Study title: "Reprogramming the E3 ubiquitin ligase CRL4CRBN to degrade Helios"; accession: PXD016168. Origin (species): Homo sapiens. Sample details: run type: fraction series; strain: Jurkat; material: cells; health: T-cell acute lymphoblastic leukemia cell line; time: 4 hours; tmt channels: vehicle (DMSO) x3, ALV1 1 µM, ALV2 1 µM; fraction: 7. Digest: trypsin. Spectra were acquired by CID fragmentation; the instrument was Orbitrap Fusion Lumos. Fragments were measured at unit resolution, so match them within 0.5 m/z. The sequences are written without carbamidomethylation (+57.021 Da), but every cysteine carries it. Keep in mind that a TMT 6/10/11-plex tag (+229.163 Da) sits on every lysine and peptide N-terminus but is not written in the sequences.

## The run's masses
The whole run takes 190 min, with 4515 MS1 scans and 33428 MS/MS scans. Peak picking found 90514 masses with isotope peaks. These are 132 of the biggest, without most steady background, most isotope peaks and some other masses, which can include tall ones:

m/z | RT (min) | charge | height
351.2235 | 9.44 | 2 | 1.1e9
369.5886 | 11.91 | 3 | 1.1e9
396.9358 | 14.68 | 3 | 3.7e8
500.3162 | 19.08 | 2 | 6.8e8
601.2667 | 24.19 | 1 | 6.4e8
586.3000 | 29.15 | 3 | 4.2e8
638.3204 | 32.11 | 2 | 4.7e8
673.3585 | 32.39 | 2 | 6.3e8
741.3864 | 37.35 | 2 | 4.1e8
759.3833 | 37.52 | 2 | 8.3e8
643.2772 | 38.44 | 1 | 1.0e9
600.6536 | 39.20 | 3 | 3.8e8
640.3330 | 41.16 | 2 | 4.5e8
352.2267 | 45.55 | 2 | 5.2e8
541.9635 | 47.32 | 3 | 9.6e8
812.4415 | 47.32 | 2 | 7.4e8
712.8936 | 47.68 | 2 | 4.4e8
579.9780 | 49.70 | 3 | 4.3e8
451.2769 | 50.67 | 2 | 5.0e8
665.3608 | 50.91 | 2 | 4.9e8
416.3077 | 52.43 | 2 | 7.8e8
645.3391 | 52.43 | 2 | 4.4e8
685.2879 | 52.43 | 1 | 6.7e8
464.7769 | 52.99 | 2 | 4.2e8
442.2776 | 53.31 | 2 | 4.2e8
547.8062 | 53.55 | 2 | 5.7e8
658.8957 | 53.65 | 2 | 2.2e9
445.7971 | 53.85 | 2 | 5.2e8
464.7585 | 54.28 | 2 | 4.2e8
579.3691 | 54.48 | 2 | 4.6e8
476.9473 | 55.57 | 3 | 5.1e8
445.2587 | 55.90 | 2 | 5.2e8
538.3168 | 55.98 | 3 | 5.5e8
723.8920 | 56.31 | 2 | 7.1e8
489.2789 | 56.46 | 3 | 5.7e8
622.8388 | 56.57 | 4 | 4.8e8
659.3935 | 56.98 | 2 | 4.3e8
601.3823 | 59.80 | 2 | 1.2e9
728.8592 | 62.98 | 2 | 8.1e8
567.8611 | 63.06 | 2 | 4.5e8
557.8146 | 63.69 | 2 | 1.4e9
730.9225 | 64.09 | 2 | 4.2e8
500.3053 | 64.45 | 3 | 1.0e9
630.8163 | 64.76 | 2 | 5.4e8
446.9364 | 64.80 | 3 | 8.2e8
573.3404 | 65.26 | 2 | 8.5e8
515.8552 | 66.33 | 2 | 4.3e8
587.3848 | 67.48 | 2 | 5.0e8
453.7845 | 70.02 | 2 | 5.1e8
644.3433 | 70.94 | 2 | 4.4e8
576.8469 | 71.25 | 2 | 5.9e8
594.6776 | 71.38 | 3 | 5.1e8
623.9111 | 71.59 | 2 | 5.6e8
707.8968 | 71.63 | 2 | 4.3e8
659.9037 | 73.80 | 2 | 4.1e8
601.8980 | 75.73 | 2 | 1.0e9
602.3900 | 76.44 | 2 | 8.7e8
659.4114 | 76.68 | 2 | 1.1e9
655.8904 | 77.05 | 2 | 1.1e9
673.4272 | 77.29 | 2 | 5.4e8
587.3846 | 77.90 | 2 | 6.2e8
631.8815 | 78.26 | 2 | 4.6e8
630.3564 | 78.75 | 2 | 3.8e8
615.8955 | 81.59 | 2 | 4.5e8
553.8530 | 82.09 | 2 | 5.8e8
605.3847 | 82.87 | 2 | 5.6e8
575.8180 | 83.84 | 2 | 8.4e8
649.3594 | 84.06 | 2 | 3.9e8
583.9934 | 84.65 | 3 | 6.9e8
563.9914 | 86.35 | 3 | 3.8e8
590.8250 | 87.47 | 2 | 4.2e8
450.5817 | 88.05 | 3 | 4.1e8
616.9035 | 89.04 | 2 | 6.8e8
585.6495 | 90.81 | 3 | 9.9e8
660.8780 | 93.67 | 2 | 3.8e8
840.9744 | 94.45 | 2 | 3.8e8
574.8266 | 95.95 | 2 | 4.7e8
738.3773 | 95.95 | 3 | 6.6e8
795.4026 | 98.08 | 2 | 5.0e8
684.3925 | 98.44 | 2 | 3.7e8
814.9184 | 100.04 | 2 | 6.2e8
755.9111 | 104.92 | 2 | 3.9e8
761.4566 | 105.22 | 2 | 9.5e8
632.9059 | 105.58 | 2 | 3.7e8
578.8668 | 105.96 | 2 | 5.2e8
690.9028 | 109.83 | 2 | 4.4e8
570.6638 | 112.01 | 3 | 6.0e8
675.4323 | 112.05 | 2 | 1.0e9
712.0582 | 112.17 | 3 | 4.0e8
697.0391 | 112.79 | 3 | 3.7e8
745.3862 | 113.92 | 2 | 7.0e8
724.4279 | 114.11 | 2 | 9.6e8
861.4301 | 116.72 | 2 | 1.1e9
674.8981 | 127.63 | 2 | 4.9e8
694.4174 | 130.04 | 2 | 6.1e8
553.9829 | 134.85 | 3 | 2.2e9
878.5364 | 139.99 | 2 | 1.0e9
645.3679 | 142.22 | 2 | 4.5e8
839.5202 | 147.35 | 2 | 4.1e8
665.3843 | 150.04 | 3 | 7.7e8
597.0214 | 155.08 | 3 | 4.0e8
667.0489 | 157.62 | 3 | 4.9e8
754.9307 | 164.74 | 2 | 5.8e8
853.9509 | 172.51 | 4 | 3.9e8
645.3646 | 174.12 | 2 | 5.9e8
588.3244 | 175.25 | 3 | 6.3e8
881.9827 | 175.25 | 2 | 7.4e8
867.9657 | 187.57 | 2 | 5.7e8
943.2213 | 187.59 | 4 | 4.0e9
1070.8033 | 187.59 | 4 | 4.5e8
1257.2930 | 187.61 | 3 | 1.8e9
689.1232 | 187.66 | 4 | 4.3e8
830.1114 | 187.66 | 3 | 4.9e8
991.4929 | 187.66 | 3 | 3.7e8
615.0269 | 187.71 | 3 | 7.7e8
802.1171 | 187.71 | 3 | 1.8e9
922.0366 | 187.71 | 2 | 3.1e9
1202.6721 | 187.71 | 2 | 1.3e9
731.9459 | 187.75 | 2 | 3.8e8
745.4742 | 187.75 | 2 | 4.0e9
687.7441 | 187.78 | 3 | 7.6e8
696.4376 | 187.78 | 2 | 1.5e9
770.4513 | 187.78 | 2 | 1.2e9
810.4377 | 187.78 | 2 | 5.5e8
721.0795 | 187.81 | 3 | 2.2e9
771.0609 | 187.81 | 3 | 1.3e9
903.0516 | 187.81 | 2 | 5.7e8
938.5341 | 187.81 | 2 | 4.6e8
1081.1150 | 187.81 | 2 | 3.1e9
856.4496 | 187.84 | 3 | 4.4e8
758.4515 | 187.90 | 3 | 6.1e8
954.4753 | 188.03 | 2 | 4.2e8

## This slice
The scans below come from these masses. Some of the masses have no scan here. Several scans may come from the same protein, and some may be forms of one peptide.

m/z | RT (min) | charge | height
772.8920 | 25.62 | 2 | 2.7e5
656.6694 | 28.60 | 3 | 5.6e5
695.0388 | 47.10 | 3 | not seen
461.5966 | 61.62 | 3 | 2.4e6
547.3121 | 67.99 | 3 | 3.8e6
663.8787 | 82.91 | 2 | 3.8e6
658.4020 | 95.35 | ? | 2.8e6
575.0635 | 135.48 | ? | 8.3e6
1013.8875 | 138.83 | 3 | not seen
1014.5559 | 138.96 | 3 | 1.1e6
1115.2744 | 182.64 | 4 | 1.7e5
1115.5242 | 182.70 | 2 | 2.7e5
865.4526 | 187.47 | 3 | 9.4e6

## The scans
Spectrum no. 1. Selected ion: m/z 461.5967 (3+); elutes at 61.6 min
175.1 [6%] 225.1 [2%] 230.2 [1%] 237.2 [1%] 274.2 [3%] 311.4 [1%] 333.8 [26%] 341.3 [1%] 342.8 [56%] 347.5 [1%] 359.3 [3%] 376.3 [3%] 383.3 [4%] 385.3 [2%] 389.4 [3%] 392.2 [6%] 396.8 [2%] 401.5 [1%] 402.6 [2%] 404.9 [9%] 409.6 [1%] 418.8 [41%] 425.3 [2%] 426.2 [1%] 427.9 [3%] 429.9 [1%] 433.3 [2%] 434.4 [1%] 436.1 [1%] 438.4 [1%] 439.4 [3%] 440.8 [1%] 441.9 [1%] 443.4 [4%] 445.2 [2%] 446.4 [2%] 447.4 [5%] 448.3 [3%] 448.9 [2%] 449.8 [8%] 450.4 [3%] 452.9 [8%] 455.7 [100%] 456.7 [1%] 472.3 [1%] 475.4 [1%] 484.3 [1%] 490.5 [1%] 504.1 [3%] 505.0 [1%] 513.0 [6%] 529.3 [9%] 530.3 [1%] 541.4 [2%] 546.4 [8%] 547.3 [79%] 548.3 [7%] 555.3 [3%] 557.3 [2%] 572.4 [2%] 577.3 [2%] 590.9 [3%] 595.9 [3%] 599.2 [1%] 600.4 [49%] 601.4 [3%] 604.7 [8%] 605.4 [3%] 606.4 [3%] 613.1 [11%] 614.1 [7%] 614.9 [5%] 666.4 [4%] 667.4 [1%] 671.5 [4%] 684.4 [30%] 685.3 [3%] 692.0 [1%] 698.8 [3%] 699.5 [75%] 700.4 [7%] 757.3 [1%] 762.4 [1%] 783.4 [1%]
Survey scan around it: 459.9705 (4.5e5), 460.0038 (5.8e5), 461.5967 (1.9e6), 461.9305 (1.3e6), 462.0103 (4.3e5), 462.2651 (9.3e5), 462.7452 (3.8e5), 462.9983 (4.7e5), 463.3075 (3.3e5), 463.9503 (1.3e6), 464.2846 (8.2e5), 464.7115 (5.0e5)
Shortlist:
1. ELGAVHSWVR (99%)
Annotation: {"455.7": "parent-H2O+++", "547.3": "y4+", "699.5": "b5+", "342.8": "y5++", "600.4": "b4+", "418.8": "b6++", "684.4": "y5+", "333.8": "y5-H2O++", "529.3": "b3+", "700.4": "b5+ isotope", "548.3": "y4+ isotope", "175.1": "y1+", "513.0": "y9++", "392.2": "y6++", "685.3": "y5+ isotope", "359.3": "b1+", "555.3": "b8++", "601.4": "b4+ isotope", "427.9": "y7++", "274.2": "y2+", "530.3": "b3+ isotope"}

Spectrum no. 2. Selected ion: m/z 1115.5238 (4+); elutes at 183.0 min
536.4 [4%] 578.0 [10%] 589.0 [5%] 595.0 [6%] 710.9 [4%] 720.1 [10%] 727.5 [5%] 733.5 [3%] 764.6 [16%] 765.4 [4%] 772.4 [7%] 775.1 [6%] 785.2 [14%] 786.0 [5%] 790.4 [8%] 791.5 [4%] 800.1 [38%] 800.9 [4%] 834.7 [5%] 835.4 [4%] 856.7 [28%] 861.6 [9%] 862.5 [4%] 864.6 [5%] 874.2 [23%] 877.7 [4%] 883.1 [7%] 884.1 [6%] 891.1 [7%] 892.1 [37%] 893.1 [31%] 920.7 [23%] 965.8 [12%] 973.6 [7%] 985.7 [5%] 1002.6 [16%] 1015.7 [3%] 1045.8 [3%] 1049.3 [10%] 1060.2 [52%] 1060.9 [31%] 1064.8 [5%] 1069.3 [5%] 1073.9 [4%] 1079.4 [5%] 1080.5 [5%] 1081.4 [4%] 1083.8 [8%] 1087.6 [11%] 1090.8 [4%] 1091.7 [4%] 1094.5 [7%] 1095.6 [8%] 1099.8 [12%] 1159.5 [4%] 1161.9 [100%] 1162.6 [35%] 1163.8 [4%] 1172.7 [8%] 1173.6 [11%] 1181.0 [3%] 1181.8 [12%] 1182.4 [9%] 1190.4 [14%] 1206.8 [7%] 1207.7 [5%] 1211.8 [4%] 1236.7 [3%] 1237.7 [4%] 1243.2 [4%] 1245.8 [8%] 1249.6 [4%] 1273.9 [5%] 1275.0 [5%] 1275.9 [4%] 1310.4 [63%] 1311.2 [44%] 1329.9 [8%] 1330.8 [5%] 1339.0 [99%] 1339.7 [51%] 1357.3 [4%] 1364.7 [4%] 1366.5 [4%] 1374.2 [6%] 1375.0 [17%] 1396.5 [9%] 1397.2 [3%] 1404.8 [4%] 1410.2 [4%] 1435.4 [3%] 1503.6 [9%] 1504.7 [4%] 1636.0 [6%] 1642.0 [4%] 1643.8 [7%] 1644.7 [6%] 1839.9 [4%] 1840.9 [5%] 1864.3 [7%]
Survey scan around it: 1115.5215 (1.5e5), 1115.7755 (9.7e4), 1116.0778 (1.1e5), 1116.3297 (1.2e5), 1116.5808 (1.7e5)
Shortlist:
1. QQFPFHSAPALDVDWQSNNTFASCSTDMCIHVCK at M+2 (90%)
Annotation: {"892.1": "b14++", "1002.6": "y23+++", "785.2": "b12++", "1049.3": "b16++", "578.0": "b8-H2O++", "1172.7": "b8+", "1206.8": "b19++", "772.4": "y4+", "877.7": "b5+", "536.4": "y2+", "1159.5": "y7-NH3+"}

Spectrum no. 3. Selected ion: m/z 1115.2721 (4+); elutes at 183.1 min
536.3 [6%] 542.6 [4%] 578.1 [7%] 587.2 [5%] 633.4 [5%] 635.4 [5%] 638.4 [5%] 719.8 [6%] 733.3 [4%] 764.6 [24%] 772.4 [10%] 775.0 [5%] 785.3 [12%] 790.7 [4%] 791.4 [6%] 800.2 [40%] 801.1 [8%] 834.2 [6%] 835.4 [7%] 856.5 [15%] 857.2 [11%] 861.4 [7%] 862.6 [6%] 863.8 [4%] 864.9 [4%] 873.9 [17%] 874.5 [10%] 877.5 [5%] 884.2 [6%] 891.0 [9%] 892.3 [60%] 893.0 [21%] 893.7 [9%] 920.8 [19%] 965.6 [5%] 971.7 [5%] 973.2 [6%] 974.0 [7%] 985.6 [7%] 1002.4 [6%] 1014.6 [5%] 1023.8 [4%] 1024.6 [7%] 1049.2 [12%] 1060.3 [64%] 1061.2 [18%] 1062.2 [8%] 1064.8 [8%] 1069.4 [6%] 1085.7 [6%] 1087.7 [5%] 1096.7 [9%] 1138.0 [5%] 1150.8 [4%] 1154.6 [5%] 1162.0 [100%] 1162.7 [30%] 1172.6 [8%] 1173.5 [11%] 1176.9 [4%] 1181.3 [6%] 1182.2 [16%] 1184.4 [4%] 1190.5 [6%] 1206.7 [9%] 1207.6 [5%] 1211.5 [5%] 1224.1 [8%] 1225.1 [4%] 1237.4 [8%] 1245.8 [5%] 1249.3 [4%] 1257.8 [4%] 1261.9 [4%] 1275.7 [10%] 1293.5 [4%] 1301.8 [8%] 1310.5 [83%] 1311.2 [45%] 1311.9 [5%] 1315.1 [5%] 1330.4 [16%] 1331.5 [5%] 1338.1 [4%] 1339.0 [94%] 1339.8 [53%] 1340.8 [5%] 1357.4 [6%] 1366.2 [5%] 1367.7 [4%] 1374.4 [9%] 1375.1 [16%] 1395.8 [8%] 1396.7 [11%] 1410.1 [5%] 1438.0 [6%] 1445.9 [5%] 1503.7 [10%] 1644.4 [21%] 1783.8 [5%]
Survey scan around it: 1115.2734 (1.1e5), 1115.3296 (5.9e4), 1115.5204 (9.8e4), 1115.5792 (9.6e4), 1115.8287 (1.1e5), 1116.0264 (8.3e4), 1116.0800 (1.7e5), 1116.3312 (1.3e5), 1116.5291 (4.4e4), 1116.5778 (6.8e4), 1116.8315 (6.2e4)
Shortlist:
1. QQFPFHSAPALDVDWQSNNTFASCSTDMCIHVCK at M+1 (90%)
Annotation: {"892.3": "b14++", "1330.4": "b21++", "1049.2": "b16++", "785.3": "b12++", "772.4": "y4+", "1275.7": "y31+++", "1206.7": "b19++", "1237.4": "y30-H2O+++", "1172.6": "b8+", "1395.8": "y21++", "536.3": "y2+", "633.4": "b3+", "1014.6": "b6+", "1366.2": "b22++", "877.5": "b5+", "1154.6": "b8-H2O+", "1338.1": "y20++"}

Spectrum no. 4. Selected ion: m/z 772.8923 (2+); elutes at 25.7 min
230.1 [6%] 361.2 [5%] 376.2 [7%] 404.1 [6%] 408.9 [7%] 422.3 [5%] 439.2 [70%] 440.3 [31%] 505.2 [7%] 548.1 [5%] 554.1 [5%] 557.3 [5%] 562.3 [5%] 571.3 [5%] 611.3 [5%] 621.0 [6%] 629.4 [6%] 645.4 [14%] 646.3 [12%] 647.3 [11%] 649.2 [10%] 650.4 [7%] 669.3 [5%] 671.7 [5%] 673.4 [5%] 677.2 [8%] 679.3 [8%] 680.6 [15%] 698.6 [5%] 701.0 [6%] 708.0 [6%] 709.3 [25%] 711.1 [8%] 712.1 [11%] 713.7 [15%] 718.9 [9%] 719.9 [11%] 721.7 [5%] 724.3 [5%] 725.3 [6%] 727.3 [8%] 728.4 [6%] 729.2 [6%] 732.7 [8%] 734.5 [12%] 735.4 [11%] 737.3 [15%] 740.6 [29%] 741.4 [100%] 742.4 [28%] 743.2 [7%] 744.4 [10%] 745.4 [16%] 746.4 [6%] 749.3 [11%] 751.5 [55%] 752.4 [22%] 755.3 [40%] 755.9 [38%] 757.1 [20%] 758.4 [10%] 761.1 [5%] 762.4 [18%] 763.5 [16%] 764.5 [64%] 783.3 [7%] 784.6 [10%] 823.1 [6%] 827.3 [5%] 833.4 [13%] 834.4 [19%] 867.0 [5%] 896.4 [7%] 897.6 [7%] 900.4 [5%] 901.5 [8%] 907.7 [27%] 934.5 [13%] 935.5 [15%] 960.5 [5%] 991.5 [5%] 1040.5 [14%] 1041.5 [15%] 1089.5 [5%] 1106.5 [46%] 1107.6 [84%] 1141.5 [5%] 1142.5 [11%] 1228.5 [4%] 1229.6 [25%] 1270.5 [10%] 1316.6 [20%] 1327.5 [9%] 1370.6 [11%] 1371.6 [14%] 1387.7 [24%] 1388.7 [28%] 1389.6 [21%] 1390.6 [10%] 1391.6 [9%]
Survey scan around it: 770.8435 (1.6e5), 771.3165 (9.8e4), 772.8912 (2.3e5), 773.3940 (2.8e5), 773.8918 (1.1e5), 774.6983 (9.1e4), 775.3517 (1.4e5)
Shortlist:
1. SSTGSLATGDYTR (99%)
Annotation: {"439.2": "y3+", "1106.5": "b10+", "762.4": "b6+", "1040.5": "y10+", "934.5": "b8+", "833.4": "b7+", "712.1": "y6+", "1370.6": "b12+", "649.2": "b5+", "744.4": "b6-H2O+", "783.3": "y7+", "505.2": "b3+", "376.2": "a2+", "896.4": "y8+", "404.1": "b2+", "611.3": "y5+", "562.3": "b4+", "554.1": "y4+", "422.3": "y3-NH3+", "1141.5": "y11+", "991.5": "b9+", "571.3": "y11++", "1228.5": "y12+"}

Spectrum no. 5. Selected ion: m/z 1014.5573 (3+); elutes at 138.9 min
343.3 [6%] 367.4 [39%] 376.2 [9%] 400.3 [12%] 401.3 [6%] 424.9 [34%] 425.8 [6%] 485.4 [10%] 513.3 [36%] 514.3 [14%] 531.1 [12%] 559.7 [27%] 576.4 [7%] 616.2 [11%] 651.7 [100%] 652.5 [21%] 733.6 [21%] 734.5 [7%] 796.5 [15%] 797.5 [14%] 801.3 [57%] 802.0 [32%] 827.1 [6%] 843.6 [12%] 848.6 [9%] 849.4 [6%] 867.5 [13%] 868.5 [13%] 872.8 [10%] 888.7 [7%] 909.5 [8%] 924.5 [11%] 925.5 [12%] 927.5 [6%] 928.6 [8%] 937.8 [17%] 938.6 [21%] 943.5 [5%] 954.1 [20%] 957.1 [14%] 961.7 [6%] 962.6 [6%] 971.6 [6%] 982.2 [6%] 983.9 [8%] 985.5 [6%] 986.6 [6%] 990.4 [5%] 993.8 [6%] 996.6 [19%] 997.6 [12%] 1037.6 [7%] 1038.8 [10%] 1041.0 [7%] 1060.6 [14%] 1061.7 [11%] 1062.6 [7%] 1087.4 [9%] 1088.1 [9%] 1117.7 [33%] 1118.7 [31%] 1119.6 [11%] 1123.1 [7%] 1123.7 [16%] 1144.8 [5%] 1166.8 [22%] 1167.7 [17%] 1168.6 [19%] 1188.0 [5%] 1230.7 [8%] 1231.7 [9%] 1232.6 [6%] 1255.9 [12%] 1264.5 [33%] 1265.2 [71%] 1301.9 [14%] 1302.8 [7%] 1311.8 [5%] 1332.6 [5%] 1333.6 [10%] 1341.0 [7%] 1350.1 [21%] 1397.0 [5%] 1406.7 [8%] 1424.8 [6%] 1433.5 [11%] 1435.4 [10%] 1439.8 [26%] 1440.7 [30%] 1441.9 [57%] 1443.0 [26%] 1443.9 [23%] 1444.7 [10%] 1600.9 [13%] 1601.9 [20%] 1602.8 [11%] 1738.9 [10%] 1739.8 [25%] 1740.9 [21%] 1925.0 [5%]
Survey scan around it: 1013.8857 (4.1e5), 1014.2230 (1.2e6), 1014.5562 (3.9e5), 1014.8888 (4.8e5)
Shortlist:
1. LGLPGEAGLEGSEPSDALGPDDKK at M+2 (99%)
Annotation: {"651.7": "y8++", "801.3": "y11++", "367.4": "y2++", "513.3": "b3+", "424.9": "y3++", "1264.5": "y21++", "1117.7": "y6+", "1439.8": "b13+", "1166.8": "b10+", "733.6": "y2+", "937.8": "y14++", "1167.7": "b10+ isotope", "796.5": "b6+", "1301.9": "y8+", "1060.6": "y5+", "514.3": "b3+ isotope", "1600.9": "y11+", "867.5": "b7+", "531.1": "y5++", "400.3": "b2+", "924.5": "b8+", "1061.7": "y5+ isotope", "616.2": "y7++", "1738.9": "b16+", "485.4": "a3+", "848.6": "y3+", "376.2": "y1+", "1087.4": "y17++", "1230.7": "y7+", "928.6": "y14-H2O++", "909.5": "y13++", "1302.8": "y8+ isotope", "1037.6": "b9+", "734.5": "y2+ isotope", "343.3": "b1+", "849.4": "y3+ isotope", "1311.8": "y22-H2O++", "1332.6": "b23++"}

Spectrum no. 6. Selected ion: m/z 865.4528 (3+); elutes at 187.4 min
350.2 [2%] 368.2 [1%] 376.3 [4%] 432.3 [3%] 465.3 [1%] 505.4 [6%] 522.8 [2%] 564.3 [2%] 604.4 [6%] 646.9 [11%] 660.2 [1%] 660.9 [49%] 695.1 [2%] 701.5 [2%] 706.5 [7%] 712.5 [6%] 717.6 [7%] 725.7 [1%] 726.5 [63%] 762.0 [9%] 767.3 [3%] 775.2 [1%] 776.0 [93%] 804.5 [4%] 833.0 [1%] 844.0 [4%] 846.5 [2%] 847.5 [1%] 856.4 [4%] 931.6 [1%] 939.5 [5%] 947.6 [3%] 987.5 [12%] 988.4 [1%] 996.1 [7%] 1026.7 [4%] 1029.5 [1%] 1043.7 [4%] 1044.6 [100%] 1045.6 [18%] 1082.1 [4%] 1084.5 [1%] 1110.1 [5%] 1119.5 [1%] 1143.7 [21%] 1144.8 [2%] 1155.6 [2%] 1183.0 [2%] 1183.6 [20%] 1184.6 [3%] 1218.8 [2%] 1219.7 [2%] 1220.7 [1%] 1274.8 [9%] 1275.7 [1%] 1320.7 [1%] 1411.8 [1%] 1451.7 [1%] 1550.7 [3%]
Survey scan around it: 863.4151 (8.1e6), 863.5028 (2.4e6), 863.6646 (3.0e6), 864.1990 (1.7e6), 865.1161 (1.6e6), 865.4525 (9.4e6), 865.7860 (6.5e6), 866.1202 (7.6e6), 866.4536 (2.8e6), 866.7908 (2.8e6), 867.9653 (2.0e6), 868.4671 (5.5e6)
Shortlist:
1. SDYFNMPVHMVPTELVEK (99%)
Annotation: {"1044.6": "y7+", "776.0": "b11++", "726.5": "b10++", "660.9": "b9++", "1143.7": "y8+", "1183.6": "b8+", "987.5": "b6+", "1274.8": "y9+", "717.6": "y4+", "706.5": "y10++", "996.1": "b15++", "505.4": "y2+", "604.4": "y3+", "1110.1": "b17++", "939.5": "b14++", "1082.1": "y16++", "1026.7": "y7-H2O+", "856.4": "b5+", "804.5": "y12++", "376.3": "y1+", "1550.7": "b11+", "432.3": "b2+", "1184.6": "b8+ isotope", "947.6": "y6+", "846.5": "y5+", "1144.8": "y8+ isotope", "847.5": "y5+ isotope", "1451.7": "b10+", "1320.7": "b9+", "988.4": "b6+ isotope", "1275.7": "y9+ isotope", "1084.5": "b7+"}

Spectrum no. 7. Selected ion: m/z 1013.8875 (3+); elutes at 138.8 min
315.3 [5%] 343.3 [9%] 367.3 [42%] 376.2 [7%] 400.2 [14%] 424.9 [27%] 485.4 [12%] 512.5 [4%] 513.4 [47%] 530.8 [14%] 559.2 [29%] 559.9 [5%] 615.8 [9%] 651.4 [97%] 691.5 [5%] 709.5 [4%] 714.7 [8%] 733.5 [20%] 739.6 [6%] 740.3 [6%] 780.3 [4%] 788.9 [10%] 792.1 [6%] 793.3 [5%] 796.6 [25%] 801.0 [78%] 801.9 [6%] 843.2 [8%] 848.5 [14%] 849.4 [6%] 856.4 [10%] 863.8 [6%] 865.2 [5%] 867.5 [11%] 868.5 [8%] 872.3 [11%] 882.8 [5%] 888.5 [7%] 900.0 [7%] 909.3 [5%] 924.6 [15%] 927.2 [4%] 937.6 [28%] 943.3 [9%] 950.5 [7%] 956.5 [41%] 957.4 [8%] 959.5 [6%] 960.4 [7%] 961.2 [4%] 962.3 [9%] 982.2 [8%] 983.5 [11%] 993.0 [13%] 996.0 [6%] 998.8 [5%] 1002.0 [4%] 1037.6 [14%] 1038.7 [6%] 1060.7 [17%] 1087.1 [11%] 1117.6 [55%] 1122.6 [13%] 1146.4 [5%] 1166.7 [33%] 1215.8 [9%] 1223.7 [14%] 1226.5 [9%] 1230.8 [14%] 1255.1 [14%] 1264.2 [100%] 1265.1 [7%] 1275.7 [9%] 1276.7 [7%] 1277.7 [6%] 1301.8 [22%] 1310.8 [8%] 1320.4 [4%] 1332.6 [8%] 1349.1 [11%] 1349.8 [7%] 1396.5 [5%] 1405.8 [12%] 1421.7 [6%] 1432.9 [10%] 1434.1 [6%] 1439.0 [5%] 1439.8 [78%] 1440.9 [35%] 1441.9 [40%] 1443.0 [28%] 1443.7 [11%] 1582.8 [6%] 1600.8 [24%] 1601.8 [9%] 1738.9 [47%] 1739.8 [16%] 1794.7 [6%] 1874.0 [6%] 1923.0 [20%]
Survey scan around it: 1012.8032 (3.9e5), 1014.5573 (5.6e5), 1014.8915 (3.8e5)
Shortlist:
1. LGLPGEAGLEGSEPSDALGPDDKK (99%)
Annotation: {"1264.2": "y21++", "651.4": "y8++", "801.0": "y11++", "1439.8": "b13+", "1117.6": "y6+", "513.4": "b3+", "1738.9": "b16+", "367.3": "y2++", "1440.9": "b13+ isotope", "1166.7": "b10+", "559.2": "y6++", "937.6": "y14++", "424.9": "y3++", "796.6": "b6+", "1600.8": "y11+", "1301.8": "y8+", "1923.0": "b18+", "733.5": "y2+", "1060.7": "y5+", "1739.8": "b16+ isotope", "924.6": "b8+", "400.2": "b2+", "1037.6": "b9+", "848.5": "y3+", "1255.1": "y21-H2O++", "530.8": "y5++", "1223.7": "b11+", "1230.8": "y7+", "1122.6": "y18++", "485.4": "a3+", "867.5": "b7+", "1087.1": "y17++", "1349.1": "y23++", "856.4": "y12-H2O++", "1215.8": "y20++", "962.3": "b18++", "615.8": "y7++", "343.3": "b1+", "1601.8": "y11+ isotope", "1310.8": "b12+", "843.2": "y21+++", "868.5": "b7+ isotope", "1332.6": "b23++", "376.2": "y1+", "1421.7": "b13-H2O+", "1038.7": "b9+ isotope", "1582.8": "y11-H2O+", "1874.0": "y14+", "315.3": "a1+", "909.3": "y13++", "1002.0": "y15++"}

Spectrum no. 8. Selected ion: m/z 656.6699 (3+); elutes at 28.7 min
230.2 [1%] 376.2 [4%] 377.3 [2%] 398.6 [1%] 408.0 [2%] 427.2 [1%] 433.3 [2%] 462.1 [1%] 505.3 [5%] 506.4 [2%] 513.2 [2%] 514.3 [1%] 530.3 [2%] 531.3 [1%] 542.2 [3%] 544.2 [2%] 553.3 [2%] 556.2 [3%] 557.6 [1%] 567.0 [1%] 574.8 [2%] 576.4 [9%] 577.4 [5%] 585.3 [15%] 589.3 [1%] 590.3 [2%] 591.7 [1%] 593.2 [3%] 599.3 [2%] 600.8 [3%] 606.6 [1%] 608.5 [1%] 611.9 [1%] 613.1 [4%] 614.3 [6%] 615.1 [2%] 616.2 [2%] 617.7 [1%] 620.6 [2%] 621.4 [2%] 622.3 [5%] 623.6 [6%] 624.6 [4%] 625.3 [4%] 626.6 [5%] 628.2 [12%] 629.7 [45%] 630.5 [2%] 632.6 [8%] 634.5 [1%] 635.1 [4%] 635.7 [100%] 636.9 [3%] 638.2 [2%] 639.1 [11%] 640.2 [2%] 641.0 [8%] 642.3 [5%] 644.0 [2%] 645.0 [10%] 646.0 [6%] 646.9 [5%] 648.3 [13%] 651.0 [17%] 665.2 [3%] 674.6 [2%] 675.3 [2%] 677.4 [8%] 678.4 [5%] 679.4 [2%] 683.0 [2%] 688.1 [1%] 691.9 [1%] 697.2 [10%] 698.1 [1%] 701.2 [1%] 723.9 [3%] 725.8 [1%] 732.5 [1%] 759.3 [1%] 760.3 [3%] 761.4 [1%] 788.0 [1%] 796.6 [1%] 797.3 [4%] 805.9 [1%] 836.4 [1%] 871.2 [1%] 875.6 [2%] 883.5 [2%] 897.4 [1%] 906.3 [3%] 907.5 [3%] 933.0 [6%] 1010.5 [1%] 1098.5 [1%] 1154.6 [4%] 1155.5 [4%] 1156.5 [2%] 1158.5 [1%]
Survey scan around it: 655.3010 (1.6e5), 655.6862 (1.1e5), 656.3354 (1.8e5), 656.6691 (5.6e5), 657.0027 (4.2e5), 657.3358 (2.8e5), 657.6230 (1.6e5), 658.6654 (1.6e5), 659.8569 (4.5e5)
Shortlist:
1. M[Oxidation]GTGPFSSSGHTAEK (90%)
Annotation: {"651.0": "parent-H2O+++", "697.2": "b12++", "576.4": "y3+", "677.4": "y4+", "505.3": "y2+", "376.2": "y1+", "1154.6": "b10+", "506.4": "y2+ isotope"}

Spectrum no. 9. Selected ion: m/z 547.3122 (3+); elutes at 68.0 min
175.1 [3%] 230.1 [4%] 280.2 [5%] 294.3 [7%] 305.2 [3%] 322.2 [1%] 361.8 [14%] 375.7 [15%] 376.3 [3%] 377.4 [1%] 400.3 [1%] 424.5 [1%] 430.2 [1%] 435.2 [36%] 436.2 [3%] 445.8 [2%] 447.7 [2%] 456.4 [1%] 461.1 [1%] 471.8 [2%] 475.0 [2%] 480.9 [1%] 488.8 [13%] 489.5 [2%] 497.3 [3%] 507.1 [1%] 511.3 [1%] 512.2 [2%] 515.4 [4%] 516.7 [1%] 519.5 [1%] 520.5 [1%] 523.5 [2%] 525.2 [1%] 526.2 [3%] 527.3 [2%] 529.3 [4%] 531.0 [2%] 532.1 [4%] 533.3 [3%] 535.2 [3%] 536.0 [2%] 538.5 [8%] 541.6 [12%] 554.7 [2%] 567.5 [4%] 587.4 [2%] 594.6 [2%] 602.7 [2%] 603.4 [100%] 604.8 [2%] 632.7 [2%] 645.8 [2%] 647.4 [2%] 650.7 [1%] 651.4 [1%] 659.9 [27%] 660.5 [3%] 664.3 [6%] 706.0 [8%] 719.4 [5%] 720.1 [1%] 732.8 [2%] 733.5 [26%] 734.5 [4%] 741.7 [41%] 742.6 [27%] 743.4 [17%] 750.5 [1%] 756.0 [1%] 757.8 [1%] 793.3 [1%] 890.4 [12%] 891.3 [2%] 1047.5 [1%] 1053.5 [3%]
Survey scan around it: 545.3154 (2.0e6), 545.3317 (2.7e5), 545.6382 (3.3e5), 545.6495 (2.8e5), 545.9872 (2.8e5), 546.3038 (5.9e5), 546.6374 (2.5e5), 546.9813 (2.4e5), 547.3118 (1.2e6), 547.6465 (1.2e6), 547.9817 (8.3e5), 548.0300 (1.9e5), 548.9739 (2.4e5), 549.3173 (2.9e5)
Shortlist:
1. KYPENDLFR (99%)
Annotation: {"603.4": "b6++", "435.2": "y3+", "659.9": "b7++", "733.5": "b8++ or b2-NH3+", "375.7": "b2++", "488.8": "b4++", "541.6": "parent-H2O+++", "890.4": "y7+", "294.3": "b1++", "664.3": "y5+", "1053.5": "y8+", "305.2": "y2-NH3+", "175.1": "y1+", "436.2": "y3+ isotope", "445.8": "y7++", "891.3": "y7+ isotope"}

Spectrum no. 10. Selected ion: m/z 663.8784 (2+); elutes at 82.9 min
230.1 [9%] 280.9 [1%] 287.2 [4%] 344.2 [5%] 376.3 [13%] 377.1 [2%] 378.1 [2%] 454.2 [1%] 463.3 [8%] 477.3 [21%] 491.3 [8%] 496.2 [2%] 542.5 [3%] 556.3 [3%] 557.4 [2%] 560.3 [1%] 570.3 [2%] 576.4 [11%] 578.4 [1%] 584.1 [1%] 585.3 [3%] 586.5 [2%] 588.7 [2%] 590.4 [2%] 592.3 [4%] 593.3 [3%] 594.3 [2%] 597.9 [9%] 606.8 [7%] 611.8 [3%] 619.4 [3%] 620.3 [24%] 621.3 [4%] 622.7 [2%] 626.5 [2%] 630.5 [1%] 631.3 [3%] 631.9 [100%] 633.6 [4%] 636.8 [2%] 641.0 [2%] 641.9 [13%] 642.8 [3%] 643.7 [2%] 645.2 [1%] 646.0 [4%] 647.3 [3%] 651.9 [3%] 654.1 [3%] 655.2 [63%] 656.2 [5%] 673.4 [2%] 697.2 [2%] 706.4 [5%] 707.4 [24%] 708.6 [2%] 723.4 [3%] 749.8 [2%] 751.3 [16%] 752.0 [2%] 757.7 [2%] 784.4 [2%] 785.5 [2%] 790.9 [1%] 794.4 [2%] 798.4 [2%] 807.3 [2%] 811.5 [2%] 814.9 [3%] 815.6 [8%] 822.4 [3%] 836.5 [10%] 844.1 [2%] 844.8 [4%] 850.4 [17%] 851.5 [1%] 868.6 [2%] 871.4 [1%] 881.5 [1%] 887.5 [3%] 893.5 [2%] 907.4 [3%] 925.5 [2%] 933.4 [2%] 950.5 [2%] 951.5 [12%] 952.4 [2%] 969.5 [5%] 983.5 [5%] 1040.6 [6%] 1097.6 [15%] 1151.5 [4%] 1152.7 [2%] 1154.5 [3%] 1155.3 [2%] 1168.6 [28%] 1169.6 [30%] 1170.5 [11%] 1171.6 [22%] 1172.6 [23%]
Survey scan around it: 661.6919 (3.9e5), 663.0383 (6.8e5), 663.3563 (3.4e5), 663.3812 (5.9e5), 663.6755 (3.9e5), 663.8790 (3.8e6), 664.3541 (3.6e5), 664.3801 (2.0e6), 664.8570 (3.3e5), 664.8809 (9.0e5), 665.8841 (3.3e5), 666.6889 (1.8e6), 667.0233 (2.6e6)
Shortlist:
1. GGFEMVTK (99%)
Annotation: {"655.2": "parent-H2O++", "620.3": "b4+", "707.4": "y4+", "477.3": "y2+", "850.4": "b6+", "751.3": "b5+", "376.3": "y1+", "951.5": "b7+", "576.4": "y3+", "836.5": "y5+", "491.3": "b3+", "463.3": "a3+", "1040.6": "y7+", "983.5": "y6+", "344.2": "b2+", "592.3": "a4+", "287.2": "b1+", "621.3": "b4+ isotope", "723.4": "a5+", "822.4": "a6+", "377.1": "y1+ isotope", "708.6": "y4+ isotope", "952.4": "b7+ isotope", "851.5": "b6+ isotope"}

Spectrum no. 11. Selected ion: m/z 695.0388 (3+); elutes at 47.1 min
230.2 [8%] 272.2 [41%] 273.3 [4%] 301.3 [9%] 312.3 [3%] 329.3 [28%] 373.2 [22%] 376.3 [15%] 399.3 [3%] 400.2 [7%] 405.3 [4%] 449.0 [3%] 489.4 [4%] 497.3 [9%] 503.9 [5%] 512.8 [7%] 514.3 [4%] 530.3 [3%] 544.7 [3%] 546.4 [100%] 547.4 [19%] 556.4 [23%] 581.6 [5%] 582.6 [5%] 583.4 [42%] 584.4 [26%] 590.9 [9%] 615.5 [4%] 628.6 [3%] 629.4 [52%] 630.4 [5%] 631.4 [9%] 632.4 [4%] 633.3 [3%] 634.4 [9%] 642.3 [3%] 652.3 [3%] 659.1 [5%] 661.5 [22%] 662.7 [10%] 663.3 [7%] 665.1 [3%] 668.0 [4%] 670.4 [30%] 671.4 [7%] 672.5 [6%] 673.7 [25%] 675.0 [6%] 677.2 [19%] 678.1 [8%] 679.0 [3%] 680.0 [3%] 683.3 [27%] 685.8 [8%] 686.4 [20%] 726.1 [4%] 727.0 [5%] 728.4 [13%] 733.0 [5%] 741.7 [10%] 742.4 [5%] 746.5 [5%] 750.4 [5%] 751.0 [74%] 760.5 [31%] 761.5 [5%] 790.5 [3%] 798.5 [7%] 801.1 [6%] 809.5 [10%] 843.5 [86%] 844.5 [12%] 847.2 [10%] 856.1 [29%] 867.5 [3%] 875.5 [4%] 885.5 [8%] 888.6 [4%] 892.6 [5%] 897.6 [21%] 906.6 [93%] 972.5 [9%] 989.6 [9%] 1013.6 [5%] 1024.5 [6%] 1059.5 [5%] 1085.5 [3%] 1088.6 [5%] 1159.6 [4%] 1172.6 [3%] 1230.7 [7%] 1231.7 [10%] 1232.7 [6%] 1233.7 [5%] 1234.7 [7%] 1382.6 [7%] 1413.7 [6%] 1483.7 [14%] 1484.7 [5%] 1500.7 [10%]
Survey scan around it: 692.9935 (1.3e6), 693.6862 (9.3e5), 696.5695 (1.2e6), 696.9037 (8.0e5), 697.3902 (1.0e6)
Shortlist:
1. VPASPQSQSSSQSPLTPR (99%)
Annotation: {"906.6": "b16++", "583.4": "y5+", "272.2": "y2+", "670.4": "y6+", "856.1": "b15++", "329.3": "b1+", "556.4": "b9++ or a4+", "373.2": "y3+", "897.6": "b16-H2O++", "809.5": "b6+", "847.2": "b15-H2O++", "1500.7": "b13+", "634.4": "b11-H2O++", "301.3": "a1+", "497.3": "b3+", "972.5": "y9+", "590.9": "b10-H2O++", "885.5": "y8+", "671.4": "y6+ isotope", "798.5": "y7+", "1413.7": "b12+", "1024.5": "b8+", "750.4": "y14++", "1059.5": "y10+", "530.3": "y10++", "867.5": "y8-H2O+"}

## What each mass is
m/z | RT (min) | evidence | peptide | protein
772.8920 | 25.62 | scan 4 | SSTGSLATGDYTR | UMPS
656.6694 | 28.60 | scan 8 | M[Oxidation]GTGPFSSSGHTAEK | KMT2D
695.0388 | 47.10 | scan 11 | VPASPQSQSSSQSPLTPR | KMT2D
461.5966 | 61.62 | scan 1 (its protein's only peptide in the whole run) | ELGAVHSWVR | PER1 (rests on one peptide)
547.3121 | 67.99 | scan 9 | KYPENDLFR | KDM5A
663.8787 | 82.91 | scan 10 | GGFEMVTK | KDM5A
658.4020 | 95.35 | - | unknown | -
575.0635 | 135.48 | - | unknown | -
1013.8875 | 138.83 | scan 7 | LGLPGEAGLEGSEPSDALGPDDKK | KMT2D
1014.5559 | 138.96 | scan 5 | LGLPGEAGLEGSEPSDALGPDDKK at M+2 | KMT2D
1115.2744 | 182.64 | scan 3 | QQFPFHSAPALDVDWQSNNTFASCSTDMCIHVCK at M+1 | TBL1XR1
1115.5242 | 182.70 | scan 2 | QQFPFHSAPALDVDWQSNNTFASCSTDMCIHVCK at M+2 | TBL1XR1
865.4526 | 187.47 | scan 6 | SDYFNMPVHMVPTELVEK | KDM5A (or a close relative)

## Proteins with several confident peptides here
- Scans 5, 7, 8 and 11: 3 peptides of Histone-lysine N-methyltransferase 2D (KMT2D, O14686). These scans cover residues 1618-1641, 2411-2428 and 3168-3182 of its 5537 residues.
- Scans 6, 9 and 10: 3 peptides of Lysine-specific demethylase 5A (KDM5A, P29375). These scans cover residues 128-135, 375-392 and 774-782 of its 1690 residues. 1 of the peptides could also come from a close relative.